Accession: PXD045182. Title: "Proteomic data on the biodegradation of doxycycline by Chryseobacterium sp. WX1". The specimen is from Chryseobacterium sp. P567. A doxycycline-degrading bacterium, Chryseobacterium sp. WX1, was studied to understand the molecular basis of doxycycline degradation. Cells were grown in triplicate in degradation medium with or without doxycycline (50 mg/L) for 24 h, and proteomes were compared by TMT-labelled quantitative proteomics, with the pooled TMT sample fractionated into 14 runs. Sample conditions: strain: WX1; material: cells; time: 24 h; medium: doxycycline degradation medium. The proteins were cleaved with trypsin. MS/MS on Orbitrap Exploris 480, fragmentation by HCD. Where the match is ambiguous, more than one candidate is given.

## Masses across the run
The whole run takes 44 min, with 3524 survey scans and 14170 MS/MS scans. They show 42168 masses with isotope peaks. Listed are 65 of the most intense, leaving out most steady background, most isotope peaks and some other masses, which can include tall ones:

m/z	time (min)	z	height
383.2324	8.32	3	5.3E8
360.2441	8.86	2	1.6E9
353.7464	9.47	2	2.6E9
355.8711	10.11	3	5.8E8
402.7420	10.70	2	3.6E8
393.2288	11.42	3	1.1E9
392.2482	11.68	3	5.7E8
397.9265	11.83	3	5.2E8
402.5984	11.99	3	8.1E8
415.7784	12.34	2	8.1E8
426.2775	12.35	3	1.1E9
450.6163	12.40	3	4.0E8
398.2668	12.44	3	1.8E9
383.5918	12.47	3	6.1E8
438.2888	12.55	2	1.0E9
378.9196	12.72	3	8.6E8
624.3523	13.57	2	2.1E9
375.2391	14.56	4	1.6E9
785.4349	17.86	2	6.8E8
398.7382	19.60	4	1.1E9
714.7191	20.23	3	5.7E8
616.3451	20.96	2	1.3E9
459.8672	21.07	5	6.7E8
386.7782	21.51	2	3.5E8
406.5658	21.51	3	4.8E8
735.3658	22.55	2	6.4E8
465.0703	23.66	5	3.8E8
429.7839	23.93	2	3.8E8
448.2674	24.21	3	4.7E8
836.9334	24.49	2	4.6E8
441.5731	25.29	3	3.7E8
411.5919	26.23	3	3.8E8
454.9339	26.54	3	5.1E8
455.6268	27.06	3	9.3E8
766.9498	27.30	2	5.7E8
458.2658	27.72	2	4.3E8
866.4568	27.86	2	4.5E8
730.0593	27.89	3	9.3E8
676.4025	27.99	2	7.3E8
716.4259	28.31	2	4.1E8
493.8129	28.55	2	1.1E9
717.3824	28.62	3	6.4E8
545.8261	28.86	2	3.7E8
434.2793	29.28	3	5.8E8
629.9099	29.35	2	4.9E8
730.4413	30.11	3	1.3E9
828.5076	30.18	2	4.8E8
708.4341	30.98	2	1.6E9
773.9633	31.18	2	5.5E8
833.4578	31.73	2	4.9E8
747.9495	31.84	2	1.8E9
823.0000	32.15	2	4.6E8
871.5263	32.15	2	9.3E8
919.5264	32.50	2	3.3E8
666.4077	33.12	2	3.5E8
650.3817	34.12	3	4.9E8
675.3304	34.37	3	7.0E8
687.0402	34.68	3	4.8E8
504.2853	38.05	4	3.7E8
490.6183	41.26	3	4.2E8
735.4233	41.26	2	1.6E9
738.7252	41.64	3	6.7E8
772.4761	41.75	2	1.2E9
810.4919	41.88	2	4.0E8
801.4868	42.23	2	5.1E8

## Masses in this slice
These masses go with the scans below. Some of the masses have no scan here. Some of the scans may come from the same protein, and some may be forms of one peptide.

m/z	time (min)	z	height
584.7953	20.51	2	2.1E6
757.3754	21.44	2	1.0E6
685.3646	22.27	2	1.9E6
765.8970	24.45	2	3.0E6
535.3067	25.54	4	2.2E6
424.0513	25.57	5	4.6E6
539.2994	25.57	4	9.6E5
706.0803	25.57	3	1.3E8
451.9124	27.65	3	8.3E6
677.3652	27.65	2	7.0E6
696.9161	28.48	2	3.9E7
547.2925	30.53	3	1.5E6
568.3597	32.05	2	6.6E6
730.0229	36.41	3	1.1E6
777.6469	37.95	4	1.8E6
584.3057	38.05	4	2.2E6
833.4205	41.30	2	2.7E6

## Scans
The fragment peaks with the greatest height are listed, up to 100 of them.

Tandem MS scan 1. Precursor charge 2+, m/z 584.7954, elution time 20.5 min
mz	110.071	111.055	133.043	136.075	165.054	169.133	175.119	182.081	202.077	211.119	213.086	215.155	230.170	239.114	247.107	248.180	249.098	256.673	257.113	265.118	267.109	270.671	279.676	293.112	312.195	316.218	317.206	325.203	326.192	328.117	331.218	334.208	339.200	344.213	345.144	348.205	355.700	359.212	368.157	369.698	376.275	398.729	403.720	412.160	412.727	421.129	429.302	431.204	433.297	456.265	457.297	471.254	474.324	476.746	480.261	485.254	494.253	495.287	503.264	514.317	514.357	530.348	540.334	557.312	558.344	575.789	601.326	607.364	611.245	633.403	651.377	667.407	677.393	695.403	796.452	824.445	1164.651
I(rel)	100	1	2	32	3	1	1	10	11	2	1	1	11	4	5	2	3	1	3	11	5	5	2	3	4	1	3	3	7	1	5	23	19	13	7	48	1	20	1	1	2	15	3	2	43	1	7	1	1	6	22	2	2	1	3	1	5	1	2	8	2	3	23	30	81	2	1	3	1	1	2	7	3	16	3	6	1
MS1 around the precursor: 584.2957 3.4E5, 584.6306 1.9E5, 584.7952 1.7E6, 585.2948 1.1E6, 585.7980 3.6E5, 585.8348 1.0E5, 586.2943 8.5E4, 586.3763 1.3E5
Best hit: [+229.1629]-NITHEYY - 95%
Protein: DEAD/DEAH box helicase (EU348_16960, A0A411DR08, Chryseobacterium indologenes)
Fragment assignments:
  110.071 H immonium
  558.344 b3
  348.205 b4^2
  412.727 b5^2
  136.075 Y immonium
  540.334 b3-H2O
  457.297 b2
  339.200 b4-H2O^2
  695.403 b4
  344.213 b1
  230.170 tag ion
  265.118 EY-CO internal
  182.081 y1
  429.302 a2
  667.407 a4
  345.144 y2
  824.445 b5
  267.109 HE internal
  494.253 b6^2
  239.114 TH internal
  530.348 a3
  796.452 a5
  293.112 EY internal
  677.393 b4-H2O
  403.720 b5-H2O^2
  249.098 HE-H2O internal
  575.789 parent-H2O^2
  211.119 TH-CO internal
  368.157 THE internal
  316.218 a1
  611.245 y4
  485.254 b6-H2O^2

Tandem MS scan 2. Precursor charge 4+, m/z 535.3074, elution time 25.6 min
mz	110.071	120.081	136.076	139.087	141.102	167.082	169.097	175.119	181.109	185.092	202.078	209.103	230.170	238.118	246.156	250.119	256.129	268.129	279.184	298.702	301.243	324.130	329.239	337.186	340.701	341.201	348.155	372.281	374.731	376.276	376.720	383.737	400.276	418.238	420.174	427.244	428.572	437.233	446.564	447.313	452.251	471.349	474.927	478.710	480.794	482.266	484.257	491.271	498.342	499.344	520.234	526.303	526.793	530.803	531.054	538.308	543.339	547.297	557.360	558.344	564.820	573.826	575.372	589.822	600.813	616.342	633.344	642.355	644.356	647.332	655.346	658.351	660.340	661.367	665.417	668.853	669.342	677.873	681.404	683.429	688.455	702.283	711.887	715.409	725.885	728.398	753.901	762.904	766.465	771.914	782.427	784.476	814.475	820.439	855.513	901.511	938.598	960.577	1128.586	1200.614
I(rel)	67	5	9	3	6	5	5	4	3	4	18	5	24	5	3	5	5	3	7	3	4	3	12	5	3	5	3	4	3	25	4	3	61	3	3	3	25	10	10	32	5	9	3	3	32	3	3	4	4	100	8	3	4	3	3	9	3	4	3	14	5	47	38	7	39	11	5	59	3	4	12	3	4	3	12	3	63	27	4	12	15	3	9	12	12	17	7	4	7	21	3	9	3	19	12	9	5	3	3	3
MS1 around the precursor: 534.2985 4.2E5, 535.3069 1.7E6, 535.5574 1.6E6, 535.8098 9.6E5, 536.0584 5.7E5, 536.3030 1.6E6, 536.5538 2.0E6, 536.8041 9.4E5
Best hit: [+229.1629]-VAVPSTAHADHLIQAK[+229.1629] and a sodium ion in place of a proton (+21.982 Da), position not fixed by the fragments - 90%
Protein: Aconitate hydratase A (EU348_13135, A0A411DNX2, Chryseobacterium indologenes)
Fragment assignments:
  499.344 b3
  110.071 H immonium
  669.342 b11^2
  400.276 b2
  642.355 y9^2
  573.826 y8^2
  600.813 b10^2
  575.372 y3
  447.313 y2
  677.873 y10^2
  376.276 y1
  428.572 y9^3
  230.170 tag ion
  771.914 y12^2
  820.439 y13^2
  728.398 y11^2
  688.455 y4
  558.344 y3-NH3
  683.429 b5
  855.513 b7
  329.239 b1
  725.885 b12^2
  665.417 b5-H2O
  446.564 b11^3
  538.308 y7^2
  471.349 a3
  784.476 b6
  766.465 b6-H2O
  452.251 y10^3
  209.103 AH internal
  633.344 y9-H2O^2
  564.820 y8-H2O^2
  167.082 PS-H2O internal
  938.598 y6
  547.297 y13^3
  762.904 y12-H2O^2
  660.340 b11-H2O^2
  301.243 a1
  185.092 PS internal
  372.281 a2
  782.427 b13^2
  1200.614 b10
  484.257 b12^3
  531.054 parent-NH3^4
  181.109 AH-CO internal
  530.803 parent-H2O^4
  557.360 y3-H2O

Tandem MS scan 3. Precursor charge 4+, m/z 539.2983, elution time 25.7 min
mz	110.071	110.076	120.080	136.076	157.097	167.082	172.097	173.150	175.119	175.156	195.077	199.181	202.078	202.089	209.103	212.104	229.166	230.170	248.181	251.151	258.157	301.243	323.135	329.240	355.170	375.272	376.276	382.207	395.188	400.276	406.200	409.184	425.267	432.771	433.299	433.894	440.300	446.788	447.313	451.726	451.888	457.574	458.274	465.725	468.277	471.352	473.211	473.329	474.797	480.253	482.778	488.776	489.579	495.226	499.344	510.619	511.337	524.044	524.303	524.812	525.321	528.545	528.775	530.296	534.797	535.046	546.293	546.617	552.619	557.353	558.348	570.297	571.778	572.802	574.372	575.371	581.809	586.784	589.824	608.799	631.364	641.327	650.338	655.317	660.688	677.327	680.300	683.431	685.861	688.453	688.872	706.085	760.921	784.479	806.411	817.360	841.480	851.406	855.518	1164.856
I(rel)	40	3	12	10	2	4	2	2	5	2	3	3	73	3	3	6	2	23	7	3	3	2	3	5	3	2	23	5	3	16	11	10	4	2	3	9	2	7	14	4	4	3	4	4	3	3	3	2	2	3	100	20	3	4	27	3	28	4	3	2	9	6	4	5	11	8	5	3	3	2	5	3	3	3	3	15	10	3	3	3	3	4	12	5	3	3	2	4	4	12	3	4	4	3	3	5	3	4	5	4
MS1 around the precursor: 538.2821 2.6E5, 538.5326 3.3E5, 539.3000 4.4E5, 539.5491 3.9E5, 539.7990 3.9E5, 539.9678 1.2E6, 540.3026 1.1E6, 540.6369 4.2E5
Compared with scan 2, this peptide measures about 15.96 Da heavier. Shared peaks include that scan's b3, b5, b6, b7, y1, y2, y3 and y4. Moved by the same mass, divided by the ion's charge: scan 2's b10^2 to 608.799, b11^2 to 677.327, b11^3 to 451.888, b12^3 to 489.579, y7^2 to 546.293.
Best hit: [+229.1629]-VAVPSTAHADHLIQAK[+229.1629] with a calcium ion in place of two protons (+37.947 Da) (unlocalised) - 90%
Protein: Aconitate hydratase A (EU348_13135, A0A411DNX2, Chryseobacterium indologenes)
Fragment assignments:
  110.071 H immonium
  499.344 b3
  230.170 tag ion
  376.276 y1
  400.276 b2
  575.371 y3
  447.313 y2
  650.338 y9^2
  688.453 y4
  534.797 parent-H2O^4
  581.809 y8^2
  433.894 y9^3
  535.046 parent-NH3^4
  855.518 b7
  329.240 b1
  546.293 y7^2
  558.348 y3-NH3
  641.327 y9-H2O^2
  683.431 b5
  685.861 y10^2
  451.888 b11^3
  608.799 b10^2
  457.574 y10^3
  572.802 y8-H2O^2
  677.327 b11^2
  552.619 y13^3
  489.579 b12^3
  784.479 b6
  471.352 a3
  301.243 a1

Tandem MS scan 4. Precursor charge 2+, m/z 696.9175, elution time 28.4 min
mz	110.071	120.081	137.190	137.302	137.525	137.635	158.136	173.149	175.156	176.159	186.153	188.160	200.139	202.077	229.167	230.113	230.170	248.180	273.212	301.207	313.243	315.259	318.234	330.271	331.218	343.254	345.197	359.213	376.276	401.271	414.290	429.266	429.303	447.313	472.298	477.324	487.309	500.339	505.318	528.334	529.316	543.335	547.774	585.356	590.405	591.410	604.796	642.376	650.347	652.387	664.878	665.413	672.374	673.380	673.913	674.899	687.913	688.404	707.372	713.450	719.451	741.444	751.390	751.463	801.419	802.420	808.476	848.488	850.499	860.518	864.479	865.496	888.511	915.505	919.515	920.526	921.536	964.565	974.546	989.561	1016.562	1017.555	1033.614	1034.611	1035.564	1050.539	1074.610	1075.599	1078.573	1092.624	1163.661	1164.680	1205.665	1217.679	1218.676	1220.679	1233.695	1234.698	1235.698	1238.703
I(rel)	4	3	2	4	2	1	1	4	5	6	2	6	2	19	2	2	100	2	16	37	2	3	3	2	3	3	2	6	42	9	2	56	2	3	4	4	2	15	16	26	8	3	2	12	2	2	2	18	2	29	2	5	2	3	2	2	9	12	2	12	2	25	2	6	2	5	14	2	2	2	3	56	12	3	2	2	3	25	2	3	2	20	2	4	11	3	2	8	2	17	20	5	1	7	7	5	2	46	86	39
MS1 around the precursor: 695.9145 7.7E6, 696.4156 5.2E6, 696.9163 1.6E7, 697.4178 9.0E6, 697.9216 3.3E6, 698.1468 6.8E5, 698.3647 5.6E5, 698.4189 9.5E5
Best hit: [+229.1629]-AQVGGVFEK[+229.1629] - 99%
Protein: DEAD/DEAH box helicase (EU348_16960, A0A411DR08, Chryseobacterium indologenes)
Fragment assignments:
  230.170 tag ion
  429.266 b2
  865.496 y6
  376.276 y1
  301.207 b1
  652.387 y3
  528.334 b3
  741.444 b6
  964.565 y7
  1017.555 b8
  642.376 b5
  1092.624 y8
  505.318 y2
  273.212 a1
  500.339 a3
  808.476 y5
  713.450 a6
  688.404 parent-NH3^2
  585.356 b4
  888.511 b7
  687.913 parent-H2O^2
  401.271 a2
  1075.599 y8-NH3
  989.561 a8
  120.081 F immonium
  860.518 a7
  1074.610 y8-H2O
  487.309 y2-H2O

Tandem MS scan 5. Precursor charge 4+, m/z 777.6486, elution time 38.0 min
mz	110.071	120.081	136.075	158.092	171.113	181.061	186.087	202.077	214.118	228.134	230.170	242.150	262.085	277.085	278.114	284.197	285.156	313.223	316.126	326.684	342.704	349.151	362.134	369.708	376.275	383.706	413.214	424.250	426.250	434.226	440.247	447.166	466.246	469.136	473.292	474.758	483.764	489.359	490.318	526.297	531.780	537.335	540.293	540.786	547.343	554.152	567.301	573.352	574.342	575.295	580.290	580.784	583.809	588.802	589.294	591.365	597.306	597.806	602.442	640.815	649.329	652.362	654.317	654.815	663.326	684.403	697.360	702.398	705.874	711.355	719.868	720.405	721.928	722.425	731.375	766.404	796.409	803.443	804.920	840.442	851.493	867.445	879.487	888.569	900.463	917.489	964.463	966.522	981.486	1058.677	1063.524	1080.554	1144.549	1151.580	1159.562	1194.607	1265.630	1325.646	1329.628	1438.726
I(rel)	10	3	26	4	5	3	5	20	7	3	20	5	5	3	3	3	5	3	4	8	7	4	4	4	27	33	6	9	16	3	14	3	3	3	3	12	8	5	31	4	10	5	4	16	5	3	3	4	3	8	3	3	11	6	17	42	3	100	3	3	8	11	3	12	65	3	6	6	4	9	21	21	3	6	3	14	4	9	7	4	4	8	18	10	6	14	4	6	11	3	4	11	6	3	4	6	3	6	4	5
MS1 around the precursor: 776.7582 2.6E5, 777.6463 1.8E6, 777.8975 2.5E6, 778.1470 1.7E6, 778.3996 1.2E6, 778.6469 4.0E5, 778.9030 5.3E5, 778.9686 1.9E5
Best hit: [+229.1629]-GHLDNISNNMLIGAVNAYNM[+15.9949]ETNK[+229.1629] - 99%
Protein: Aconitate hydratase A (EU348_13135, A0A411DNX2, Chryseobacterium indologenes)
Fragment assignments:
  597.806 b9^2
  663.326 b10^2
  591.365 y3
  383.706 b5^2
  490.318 y2
  376.275 y1
  136.075 Y immonium
  720.405 y4
  719.868 b11^2
  230.170 tag ion
  879.487 b6
  589.294 b9-NH3^2
  540.786 b8^2
  766.404 b5
  917.489 y6-CH4SO
  440.247 b6^2
  654.815 b10-NH3^2
  474.758 b7-H2O^2
  1080.554 b8
  652.362 b4
  981.486 y6
  531.780 b8-H2O^2
  110.071 H immonium
  803.443 y5-CH4SO
  711.355 b11-NH3^2
  424.250 b2
  483.764 b7^2
  867.445 y5
  326.684 b4^2
  804.920 b13^2
  214.118 VN internal
  702.398 y4-H2O
  588.802 b9-H2O^2
  1325.646 b10
  966.522 b7
  1144.549 y7
  1194.607 b9
  537.335 b3
  262.085 NM[+15.9949] internal
  186.087 NA internal
  242.150 IGA internal
  285.156 AVN internal
  171.113 IG internal
  1438.726 b11
  851.493 a6
  316.126 SNN internal
  573.352 y3-H2O
  158.092 NA-CO internal
  1329.628 y9
  840.442 b14^2
  964.463 y6-NH3
  349.151 NAY internal
  796.409 b13-NH3^2
  278.114 YN internal
  1265.630 y9-CH4SO
  654.317 b10-H2O^2
  447.166 SNNM internal
  277.085 M[+15.9949]E internal
  473.292 y2-NH3
  574.342 y3-NH3
  284.197 LIG internal
  434.226 y5^2
  228.134 NI internal

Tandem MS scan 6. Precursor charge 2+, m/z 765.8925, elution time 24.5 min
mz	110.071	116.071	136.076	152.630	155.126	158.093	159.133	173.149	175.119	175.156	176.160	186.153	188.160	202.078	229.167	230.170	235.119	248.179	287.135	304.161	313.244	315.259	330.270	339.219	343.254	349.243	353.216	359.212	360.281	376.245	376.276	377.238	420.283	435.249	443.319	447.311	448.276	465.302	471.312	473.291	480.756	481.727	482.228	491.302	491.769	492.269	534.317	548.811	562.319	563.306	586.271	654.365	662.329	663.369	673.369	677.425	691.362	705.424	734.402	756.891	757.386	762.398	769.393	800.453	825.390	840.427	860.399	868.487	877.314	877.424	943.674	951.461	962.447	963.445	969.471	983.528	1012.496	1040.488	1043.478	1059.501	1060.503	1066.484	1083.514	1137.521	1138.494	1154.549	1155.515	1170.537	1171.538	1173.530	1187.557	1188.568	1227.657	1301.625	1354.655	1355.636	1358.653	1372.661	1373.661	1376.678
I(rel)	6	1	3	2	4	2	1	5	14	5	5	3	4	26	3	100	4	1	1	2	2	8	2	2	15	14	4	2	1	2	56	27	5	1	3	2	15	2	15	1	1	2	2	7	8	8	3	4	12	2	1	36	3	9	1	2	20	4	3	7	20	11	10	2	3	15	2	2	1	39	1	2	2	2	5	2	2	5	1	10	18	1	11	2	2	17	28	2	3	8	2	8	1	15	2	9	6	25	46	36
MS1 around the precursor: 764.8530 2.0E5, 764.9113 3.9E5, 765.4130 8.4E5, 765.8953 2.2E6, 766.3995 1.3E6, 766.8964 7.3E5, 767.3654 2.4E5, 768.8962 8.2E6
Best hit: [+229.1629]-FANEADYDK[+229.1629] - 99%
Protein: Aconitate hydratase A (EU348_13135, A0A411DNX2, Chryseobacterium indologenes)
Fragment assignments:
  230.170 tag ion
  376.276 y1
  877.424 b6
  654.365 y3
  1155.515 b8
  377.238 b1
  757.386 parent-NH3^2
  691.362 b4
  1154.549 y8
  448.276 b2
  840.427 y5
  349.243 a1
  562.319 b3
  1083.514 y7
  762.398 b5
  769.393 y4
  663.369 a4
  491.302 y2
  756.891 parent-H2O^2
  969.471 y6
  1040.488 b7
  420.283 a2
  734.402 a5
  136.076 Y immonium
  860.399 b6-NH3
  951.461 y6-H2O
  1012.496 a7
  1138.494 b8-NH3
  473.291 y2-H2O
  1066.484 y7-NH3

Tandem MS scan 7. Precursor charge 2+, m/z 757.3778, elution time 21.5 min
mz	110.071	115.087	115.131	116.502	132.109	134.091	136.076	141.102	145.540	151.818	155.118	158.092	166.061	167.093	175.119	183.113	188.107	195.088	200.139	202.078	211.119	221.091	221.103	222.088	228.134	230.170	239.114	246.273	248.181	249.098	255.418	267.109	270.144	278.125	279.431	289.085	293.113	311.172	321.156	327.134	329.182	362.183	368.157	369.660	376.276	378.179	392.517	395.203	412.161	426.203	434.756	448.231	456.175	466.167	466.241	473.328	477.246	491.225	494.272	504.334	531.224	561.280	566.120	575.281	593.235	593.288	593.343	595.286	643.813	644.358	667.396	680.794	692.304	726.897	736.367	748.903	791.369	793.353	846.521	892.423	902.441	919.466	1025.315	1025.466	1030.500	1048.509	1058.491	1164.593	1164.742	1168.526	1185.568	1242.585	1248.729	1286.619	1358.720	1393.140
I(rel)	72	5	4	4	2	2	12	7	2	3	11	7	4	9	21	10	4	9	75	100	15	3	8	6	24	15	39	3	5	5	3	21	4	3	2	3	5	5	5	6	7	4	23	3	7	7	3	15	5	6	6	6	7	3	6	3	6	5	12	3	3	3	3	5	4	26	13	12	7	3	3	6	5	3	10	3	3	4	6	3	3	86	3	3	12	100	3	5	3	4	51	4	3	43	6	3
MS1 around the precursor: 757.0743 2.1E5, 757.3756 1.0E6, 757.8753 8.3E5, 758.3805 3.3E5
Best hit: NITHEYYVVGYR - 99%
Protein: DEAD/DEAH box helicase (EU348_16960, A0A411DR08, Chryseobacterium indologenes)
Fragment assignments:
  1048.509 y8
  919.466 y7
  200.139 a2
  110.071 H immonium
  1185.568 y9
  1286.619 y10
  239.114 TH internal
  593.288 y9^2
  228.134 b2
  368.157 THE internal
  267.109 HE internal
  175.119 y1
  211.119 TH-CO internal
  395.203 y3
  593.343 y5
  494.272 y4
  595.286 b5
  136.076 Y immonium
  1030.500 y8-H2O
  221.103 TH-H2O internal
  643.813 y10^2
  329.182 b3
  158.092 y1-NH3
  378.179 y3-NH3
  456.175 EYY internal
  327.134 YY internal
  426.203 YYV internal
  448.231 b4-H2O
  466.241 b4
  477.246 y4-NH3
  321.156 y2-NH3
  293.113 EY internal
  249.098 HE-H2O internal
  311.172 b3-H2O
  593.235 HEYY internal
  221.091 GY internal
  902.441 y7-NH3

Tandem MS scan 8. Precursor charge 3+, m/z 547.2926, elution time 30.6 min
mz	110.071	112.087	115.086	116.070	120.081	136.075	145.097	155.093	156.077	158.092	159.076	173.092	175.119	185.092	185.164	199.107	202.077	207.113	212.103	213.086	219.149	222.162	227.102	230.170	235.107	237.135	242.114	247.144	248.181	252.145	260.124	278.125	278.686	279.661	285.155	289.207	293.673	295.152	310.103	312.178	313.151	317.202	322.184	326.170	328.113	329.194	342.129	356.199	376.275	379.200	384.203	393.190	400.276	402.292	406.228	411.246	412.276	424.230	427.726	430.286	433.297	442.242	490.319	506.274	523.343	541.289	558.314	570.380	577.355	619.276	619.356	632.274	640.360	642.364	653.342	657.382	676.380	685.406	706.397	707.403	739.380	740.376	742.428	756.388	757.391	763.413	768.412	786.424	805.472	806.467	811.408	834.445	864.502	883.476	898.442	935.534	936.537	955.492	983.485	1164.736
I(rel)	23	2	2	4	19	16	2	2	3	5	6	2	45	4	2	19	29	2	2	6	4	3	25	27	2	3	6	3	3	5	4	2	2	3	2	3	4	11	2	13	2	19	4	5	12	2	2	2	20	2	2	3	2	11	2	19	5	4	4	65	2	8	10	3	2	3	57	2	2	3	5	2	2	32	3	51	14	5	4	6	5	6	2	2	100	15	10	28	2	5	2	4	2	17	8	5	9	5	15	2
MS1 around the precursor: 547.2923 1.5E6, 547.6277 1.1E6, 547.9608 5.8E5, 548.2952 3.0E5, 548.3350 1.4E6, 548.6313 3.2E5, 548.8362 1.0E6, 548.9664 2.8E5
Best hit: [+229.1629]-SLPDDPEVFVHR - 99%
Protein: DEAD/DEAH box helicase (EU348_16960, A0A411DR08, Chryseobacterium indologenes)
Fragment assignments:
  757.391 b5
  430.286 b2
  558.314 y4
  657.382 y5
  175.119 y1
  642.364 b4
  786.424 y6
  230.170 tag ion
  227.102 PE internal
  110.071 H immonium
  411.246 y3
  199.107 PE-CO internal
  317.202 b1
  120.081 F immonium
  883.476 y7
  983.485 b7
  312.178 y2
  328.113 PDD internal
  402.292 a2
  295.152 y2-NH3
  768.412 y6-H2O
  442.242 y7^2
  213.086 PD internal
  326.170 LPD internal
  158.092 y1-NH3
  739.380 b5-H2O
  955.492 a7
  412.276 b2-H2O
  185.092 PD-CO internal
  219.149 VF-CO internal
  237.135 VH internal
  279.661 y4^2
  247.144 VF internal
  289.207 a1
  541.289 parent-H2O^3
  112.087 R-NH3 immonium
  384.203 FVH internal
  329.194 y5^2
  640.360 y5-NH3
  342.129 DPE internal

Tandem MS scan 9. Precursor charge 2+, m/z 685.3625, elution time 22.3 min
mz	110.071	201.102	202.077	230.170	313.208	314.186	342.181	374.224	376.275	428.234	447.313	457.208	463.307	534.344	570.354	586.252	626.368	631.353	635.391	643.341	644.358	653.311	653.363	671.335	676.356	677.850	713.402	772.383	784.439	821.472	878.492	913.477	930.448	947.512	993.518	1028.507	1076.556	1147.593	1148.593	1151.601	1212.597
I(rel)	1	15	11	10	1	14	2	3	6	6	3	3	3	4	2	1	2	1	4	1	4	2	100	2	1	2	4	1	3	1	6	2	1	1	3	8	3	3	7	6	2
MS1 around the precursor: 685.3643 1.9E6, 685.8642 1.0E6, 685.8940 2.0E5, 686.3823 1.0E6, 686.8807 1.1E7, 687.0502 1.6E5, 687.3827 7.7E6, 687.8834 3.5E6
Best hit: [+229.1629]-M[+15.9949]N[+0.9840]GWTSAK[+229.1629] - 90%
Protein: Aconitate hydratase A (EU348_13135, A0A411DNX2, Chryseobacterium indologenes)
Fragment assignments:
  653.363 parent-CH4SO^2
  230.170 tag ion
  376.275 y1
  878.492 y6
  428.234 b2-CH4SO
  635.391 y4
  534.344 y3
  993.518 y7
  447.313 y2
  671.335 b4-CH4SO
  772.383 b5-CH4SO
  930.448 b7-CH4SO
  676.356 parent-H2O^2
  821.472 y5

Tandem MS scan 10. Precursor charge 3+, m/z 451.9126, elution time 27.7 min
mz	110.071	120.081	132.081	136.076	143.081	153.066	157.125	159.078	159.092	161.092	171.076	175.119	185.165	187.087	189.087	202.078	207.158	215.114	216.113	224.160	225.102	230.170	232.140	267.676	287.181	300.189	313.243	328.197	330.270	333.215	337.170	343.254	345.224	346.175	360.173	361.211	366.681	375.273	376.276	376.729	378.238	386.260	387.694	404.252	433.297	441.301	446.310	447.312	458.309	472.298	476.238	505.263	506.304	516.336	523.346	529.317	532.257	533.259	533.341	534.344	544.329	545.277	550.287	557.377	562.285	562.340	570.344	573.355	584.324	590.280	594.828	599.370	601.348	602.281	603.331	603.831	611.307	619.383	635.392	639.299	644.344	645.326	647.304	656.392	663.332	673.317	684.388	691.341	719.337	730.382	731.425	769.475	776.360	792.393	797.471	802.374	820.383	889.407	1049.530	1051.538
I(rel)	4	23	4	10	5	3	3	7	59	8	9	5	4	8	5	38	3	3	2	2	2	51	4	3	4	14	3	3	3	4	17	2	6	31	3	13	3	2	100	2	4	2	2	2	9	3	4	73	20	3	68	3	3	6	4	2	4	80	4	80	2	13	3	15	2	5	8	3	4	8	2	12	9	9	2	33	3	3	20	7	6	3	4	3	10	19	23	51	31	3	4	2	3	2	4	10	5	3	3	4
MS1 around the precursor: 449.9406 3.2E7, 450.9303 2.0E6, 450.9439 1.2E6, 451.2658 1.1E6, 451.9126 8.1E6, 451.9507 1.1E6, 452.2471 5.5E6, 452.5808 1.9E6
Against scan 9, this peptide measures about 15.99 Da lighter. Shared peaks include that scan's y1, y2, y3 and y4.
Best hit: [+229.1629]-MN[+0.9840]GWTSAK[+229.1629] - 99%
Protein: Aconitate hydratase A (EU348_13135, A0A411DNX2, Chryseobacterium indologenes)
Fragment assignments:
  376.276 y1
  534.344 y3
  533.259 b3
  447.312 y2
  476.238 b2
  159.092 W immonium
  230.170 tag ion
  691.341 a4
  719.337 b4
  635.392 y4
  361.211 b1
  802.374 b5-H2O
  171.076 TS-H2O internal
  161.092 TS-CO internal
  159.078 SA internal
  516.336 y3-H2O
  189.087 TS internal
  820.383 b5
  333.215 a1
  889.407 b6-H2O
  267.676 y3^2
  505.263 a3
  224.160 y2^2
  792.393 a5

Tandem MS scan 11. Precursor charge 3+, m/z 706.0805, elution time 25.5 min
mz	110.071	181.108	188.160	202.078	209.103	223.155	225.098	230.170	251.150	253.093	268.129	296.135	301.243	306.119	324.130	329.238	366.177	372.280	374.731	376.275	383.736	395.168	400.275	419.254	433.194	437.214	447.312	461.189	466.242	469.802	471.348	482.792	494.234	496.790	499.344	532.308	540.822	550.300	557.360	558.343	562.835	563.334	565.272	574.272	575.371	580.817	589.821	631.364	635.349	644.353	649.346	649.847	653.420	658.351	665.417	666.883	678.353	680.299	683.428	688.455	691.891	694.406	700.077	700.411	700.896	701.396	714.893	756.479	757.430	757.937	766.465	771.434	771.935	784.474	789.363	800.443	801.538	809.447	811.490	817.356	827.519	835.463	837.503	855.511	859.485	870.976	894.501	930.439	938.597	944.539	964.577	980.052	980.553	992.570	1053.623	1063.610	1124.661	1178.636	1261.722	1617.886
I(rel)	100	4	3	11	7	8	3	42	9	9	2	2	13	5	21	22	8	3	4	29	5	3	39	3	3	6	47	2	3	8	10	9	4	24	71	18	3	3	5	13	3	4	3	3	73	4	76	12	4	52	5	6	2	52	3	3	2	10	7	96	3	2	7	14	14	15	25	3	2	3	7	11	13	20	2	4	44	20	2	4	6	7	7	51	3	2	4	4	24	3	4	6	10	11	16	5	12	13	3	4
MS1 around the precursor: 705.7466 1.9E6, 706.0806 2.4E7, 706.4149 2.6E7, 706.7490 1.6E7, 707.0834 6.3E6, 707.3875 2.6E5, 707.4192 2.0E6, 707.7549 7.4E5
Relative to scan 2, this peptide measures about 21.98 Da lighter. Recurring here: that scan's b5, b6, b7, y1, y2, y3, y4 and y6. Shifted by that mass, divided by the ion's charge: scan 2's b10 to 1178.636, b10^2 to 589.821, b11^2 to 658.351, b12^2 to 714.893, b13^2 to 771.434.
Best hit: [+229.1629]-VAVPSTAHADHLIQAK[+229.1629] - 99%
Protein: Aconitate hydratase A (EU348_13135, A0A411DNX2, Chryseobacterium indologenes)
Fragment assignments:
  110.071 H immonium
  688.455 y4
  589.821 b10^2
  575.371 y3
  499.344 b3
  658.351 b11^2
  855.511 b7
  447.312 y2
  801.538 y5
  230.170 tag ion
  400.275 b2
  376.275 y1
  714.893 b12^2
  938.597 y6
  496.790 b8^2
  329.238 b1
  324.130 HAD internal
  809.447 y13^2
  784.474 b6
  532.308 b9^2
  1053.623 y7
  700.411 parent-NH3^3
  1178.636 b10
  558.343 y3-NH3
  771.935 b13^2 13C
  301.243 a1
  1124.661 y8
  631.364 y9^2
  992.570 b8
  771.434 b13^2
  471.348 a3
  251.150 HL internal
  253.093 DH internal
  469.802 y6^2
  223.155 HL-CO internal
  366.177 DHL internal
  837.503 b7-H2O
  766.465 b6-H2O
  209.103 AH internal
  835.463 b14^2
  683.428 b5
  700.077 parent-H2O^3
  437.214 ADHL internal
  827.519 a7
  649.847 b11-H2O^2 13C
  557.360 y3-H2O
  1063.610 b9
  649.346 b11-H2O^2
  563.334 y8^2 13C
  964.577 a8
  181.108 AH-CO internal
  1617.886 y13
  894.501 y15^2
  800.443 y13-H2O^2
  494.234 PSTAH internal
  580.817 b10-H2O^2
  562.835 y8^2
  395.168 AHAD internal
  225.098 DH-CO internal
  1261.722 y9
  565.272 PSTAHA internal
  372.280 a2
  666.883 y10^2
  756.479 a6
  665.417 b5-H2O
  461.189 HADH internal
  870.976 b15^2

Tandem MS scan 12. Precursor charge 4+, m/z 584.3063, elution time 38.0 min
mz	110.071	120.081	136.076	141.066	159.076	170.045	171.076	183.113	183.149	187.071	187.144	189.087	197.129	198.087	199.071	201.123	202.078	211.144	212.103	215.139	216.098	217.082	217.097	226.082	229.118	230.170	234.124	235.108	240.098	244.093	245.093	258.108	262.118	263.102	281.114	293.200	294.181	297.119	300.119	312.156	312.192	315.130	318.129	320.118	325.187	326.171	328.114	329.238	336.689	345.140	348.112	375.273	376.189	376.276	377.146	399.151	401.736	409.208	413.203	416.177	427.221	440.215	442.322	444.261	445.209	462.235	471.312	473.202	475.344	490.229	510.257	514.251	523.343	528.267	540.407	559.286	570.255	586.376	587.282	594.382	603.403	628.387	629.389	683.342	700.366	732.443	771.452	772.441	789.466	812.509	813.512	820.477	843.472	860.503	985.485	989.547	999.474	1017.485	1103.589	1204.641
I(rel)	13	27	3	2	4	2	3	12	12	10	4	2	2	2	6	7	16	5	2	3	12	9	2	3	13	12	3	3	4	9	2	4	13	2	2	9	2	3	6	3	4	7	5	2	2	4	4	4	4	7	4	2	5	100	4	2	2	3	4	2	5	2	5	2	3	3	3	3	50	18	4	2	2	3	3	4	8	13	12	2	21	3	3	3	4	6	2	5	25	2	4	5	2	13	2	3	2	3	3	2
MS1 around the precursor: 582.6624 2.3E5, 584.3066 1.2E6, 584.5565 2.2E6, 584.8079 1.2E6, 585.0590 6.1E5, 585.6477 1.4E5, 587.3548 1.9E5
Best hit: LDFNPITDTLTNEAGEQVK[+229.1629] - 99%
Protein: Aconitate hydratase A (EU348_13135, A0A411DNX2, Chryseobacterium indologenes)
Fragment assignments:
  376.276 y1
  475.344 y2
  120.081 F immonium
  789.466 y5
  603.403 y3
  490.229 b4
  229.118 b2
  860.503 y6
  586.376 y3-NH3
  262.118 FN internal
  230.170 tag ion
  183.149 PI-CO internal
  587.282 b5
  216.098 TN internal
  187.071 GE internal
  217.082 TD internal
  244.093 NE internal
  570.255 b5-NH3
  201.123 a2
  315.130 NEA internal
  345.140 TNE internal
  732.443 y4
  199.071 TD-H2O internal
  300.119 TDT-H2O internal
  318.129 TDT internal
  376.189 b3
  427.221 PITD internal
  211.144 PI internal
  772.441 y5-NH3
  559.286 a5
  377.146 DFN internal
  312.192 PIT internal
  240.098 EQ-H2O internal
  258.108 EQ internal
  187.144 IT-CO internal
  700.366 b6
  159.076 GE-CO internal
  1103.589 y8
  215.139 IT internal
  989.547 y7
  297.119 NEA-H2O internal
  683.342 b6-NH3
  226.082 NE-H2O internal
  462.235 a4
  1017.485 b9
  528.267 PITDT internal
  473.202 b4-NH3
  234.124 FN-CO internal
  235.108 DF-CO internal
  325.187 NPI internal
  999.474 b9-H2O
  198.087 TN-H2O internal
  189.087 TD-CO internal
  1204.641 y9
  263.102 DF internal
  843.472 y6-NH3
  416.177 TNEA internal
  771.452 y5-H2O
  197.129 IT-H2O internal
  294.181 PIT-H2O internal
  212.103 NP internal

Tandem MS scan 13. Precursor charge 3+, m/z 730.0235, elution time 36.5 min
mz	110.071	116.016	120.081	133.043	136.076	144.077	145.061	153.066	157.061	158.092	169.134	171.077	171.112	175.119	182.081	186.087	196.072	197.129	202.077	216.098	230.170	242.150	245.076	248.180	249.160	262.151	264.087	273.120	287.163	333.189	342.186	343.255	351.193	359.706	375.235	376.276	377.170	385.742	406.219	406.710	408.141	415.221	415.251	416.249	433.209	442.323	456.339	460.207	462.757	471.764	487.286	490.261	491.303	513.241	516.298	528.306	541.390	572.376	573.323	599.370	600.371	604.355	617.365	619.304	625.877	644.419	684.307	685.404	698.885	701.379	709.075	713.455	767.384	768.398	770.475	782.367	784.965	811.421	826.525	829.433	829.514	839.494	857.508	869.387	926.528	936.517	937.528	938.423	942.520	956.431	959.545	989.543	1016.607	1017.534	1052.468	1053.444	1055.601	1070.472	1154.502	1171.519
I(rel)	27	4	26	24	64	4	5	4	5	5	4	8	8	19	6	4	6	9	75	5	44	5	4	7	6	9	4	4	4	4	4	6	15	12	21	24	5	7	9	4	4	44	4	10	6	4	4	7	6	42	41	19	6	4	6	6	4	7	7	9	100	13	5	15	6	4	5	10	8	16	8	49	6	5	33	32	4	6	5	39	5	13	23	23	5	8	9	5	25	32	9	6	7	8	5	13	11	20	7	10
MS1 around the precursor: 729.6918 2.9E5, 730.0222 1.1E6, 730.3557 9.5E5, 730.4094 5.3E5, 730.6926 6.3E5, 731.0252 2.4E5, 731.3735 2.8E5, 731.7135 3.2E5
Best hit: [+229.1629]-WALIGSC[+57.0215]TNSSYEDLSR - 99%
Protein: Aconitate hydratase A (EU348_13135, A0A411DNX2, Chryseobacterium indologenes)
Fragment assignments:
  600.371 b3
  136.076 Y immonium
  713.455 b4
  230.170 tag ion
  487.286 b2
  770.475 b5
  956.431 y8
  782.367 y6
  133.043 C(cam) immonium
  857.508 b6
  375.235 y3
  1070.472 y9
  490.261 y4
  175.119 y1
  619.304 y5
  839.494 b6-H2O
  1053.444 y9-NH3
  1171.519 y10
  416.249 b1
  262.151 y2
  1017.534 b7
  171.112 IG internal
  1154.502 y10-NH3
  572.376 a3
  989.543 a7
  158.092 y1-NH3
  145.061 GS internal
  938.423 y8-H2O
  216.098 TN internal
  829.514 a6
  1052.468 y9-H2O
  245.076 ED internal
  408.141 YED internal

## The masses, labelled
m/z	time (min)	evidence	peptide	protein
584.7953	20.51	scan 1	[+229.1629]-NITHEYY	DEAD/DEAH box helicase (A0A411DR08)
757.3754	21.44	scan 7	NITHEYYVVGYR	DEAD/DEAH box helicase (A0A411DR08)
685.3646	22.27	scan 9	[+229.1629]-M[+15.9949]N[+0.9840]GWTSAK[+229.1629]	Aconitate hydratase A (A0A411DNX2)
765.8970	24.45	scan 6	[+229.1629]-FANEADYDK[+229.1629]	Aconitate hydratase A (A0A411DNX2)
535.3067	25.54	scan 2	[+229.1629]-VAVPSTAHADHLIQAK[+229.1629] with a sodium ion in place of a proton (+21.982 Da); the site is not settled	Aconitate hydratase A (A0A411DNX2)
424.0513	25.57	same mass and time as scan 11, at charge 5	[+229.1629]-VAVPSTAHADHLIQAK[+229.1629]	Aconitate hydratase A (A0A411DNX2)
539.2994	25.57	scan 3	[+229.1629]-VAVPSTAHADHLIQAK[+229.1629] with a calcium ion in place of two protons (+37.947 Da) (unlocalised)	Aconitate hydratase A (A0A411DNX2)
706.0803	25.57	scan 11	[+229.1629]-VAVPSTAHADHLIQAK[+229.1629]	Aconitate hydratase A (A0A411DNX2)
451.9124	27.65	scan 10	[+229.1629]-MN[+0.9840]GWTSAK[+229.1629]	Aconitate hydratase A (A0A411DNX2)
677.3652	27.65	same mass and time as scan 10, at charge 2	[+229.1629]-MN[+0.9840]GWTSAK[+229.1629]	Aconitate hydratase A (A0A411DNX2)
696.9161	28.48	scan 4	[+229.1629]-AQVGGVFEK[+229.1629]	DEAD/DEAH box helicase (A0A411DR08)
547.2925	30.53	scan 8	[+229.1629]-SLPDDPEVFVHR	DEAD/DEAH box helicase (A0A411DR08)
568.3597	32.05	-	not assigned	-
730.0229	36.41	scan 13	[+229.1629]-WALIGSC[+57.0215]TNSSYEDLSR	Aconitate hydratase A (A0A411DNX2)
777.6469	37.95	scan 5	[+229.1629]-GHLDNISNNMLIGAVNAYNM[+15.9949]ETNK[+229.1629]	Aconitate hydratase A (A0A411DNX2)
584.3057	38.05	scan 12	LDFNPITDTLTNEAGEQVK[+229.1629]	Aconitate hydratase A (A0A411DNX2)
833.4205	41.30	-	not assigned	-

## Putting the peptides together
- Scans 1, 4, 7 and 8: 4 peptides of DEAD/DEAH box helicase (EU348_16960, A0A411DR08, Chryseobacterium indologenes). These scans cover residues 216-227, 318-329 and 379-387 of its 565 residues.
- Scans 2, 3, 5, 6, 9, 10, 11, 12 and 13: 6 peptides of Aconitate hydratase A (EU348_13135, A0A411DNX2, Chryseobacterium indologenes). These scans cover residues 86-101, 206-213, 353-369, 480-498, 583-606 and 684-692 of its 755 residues.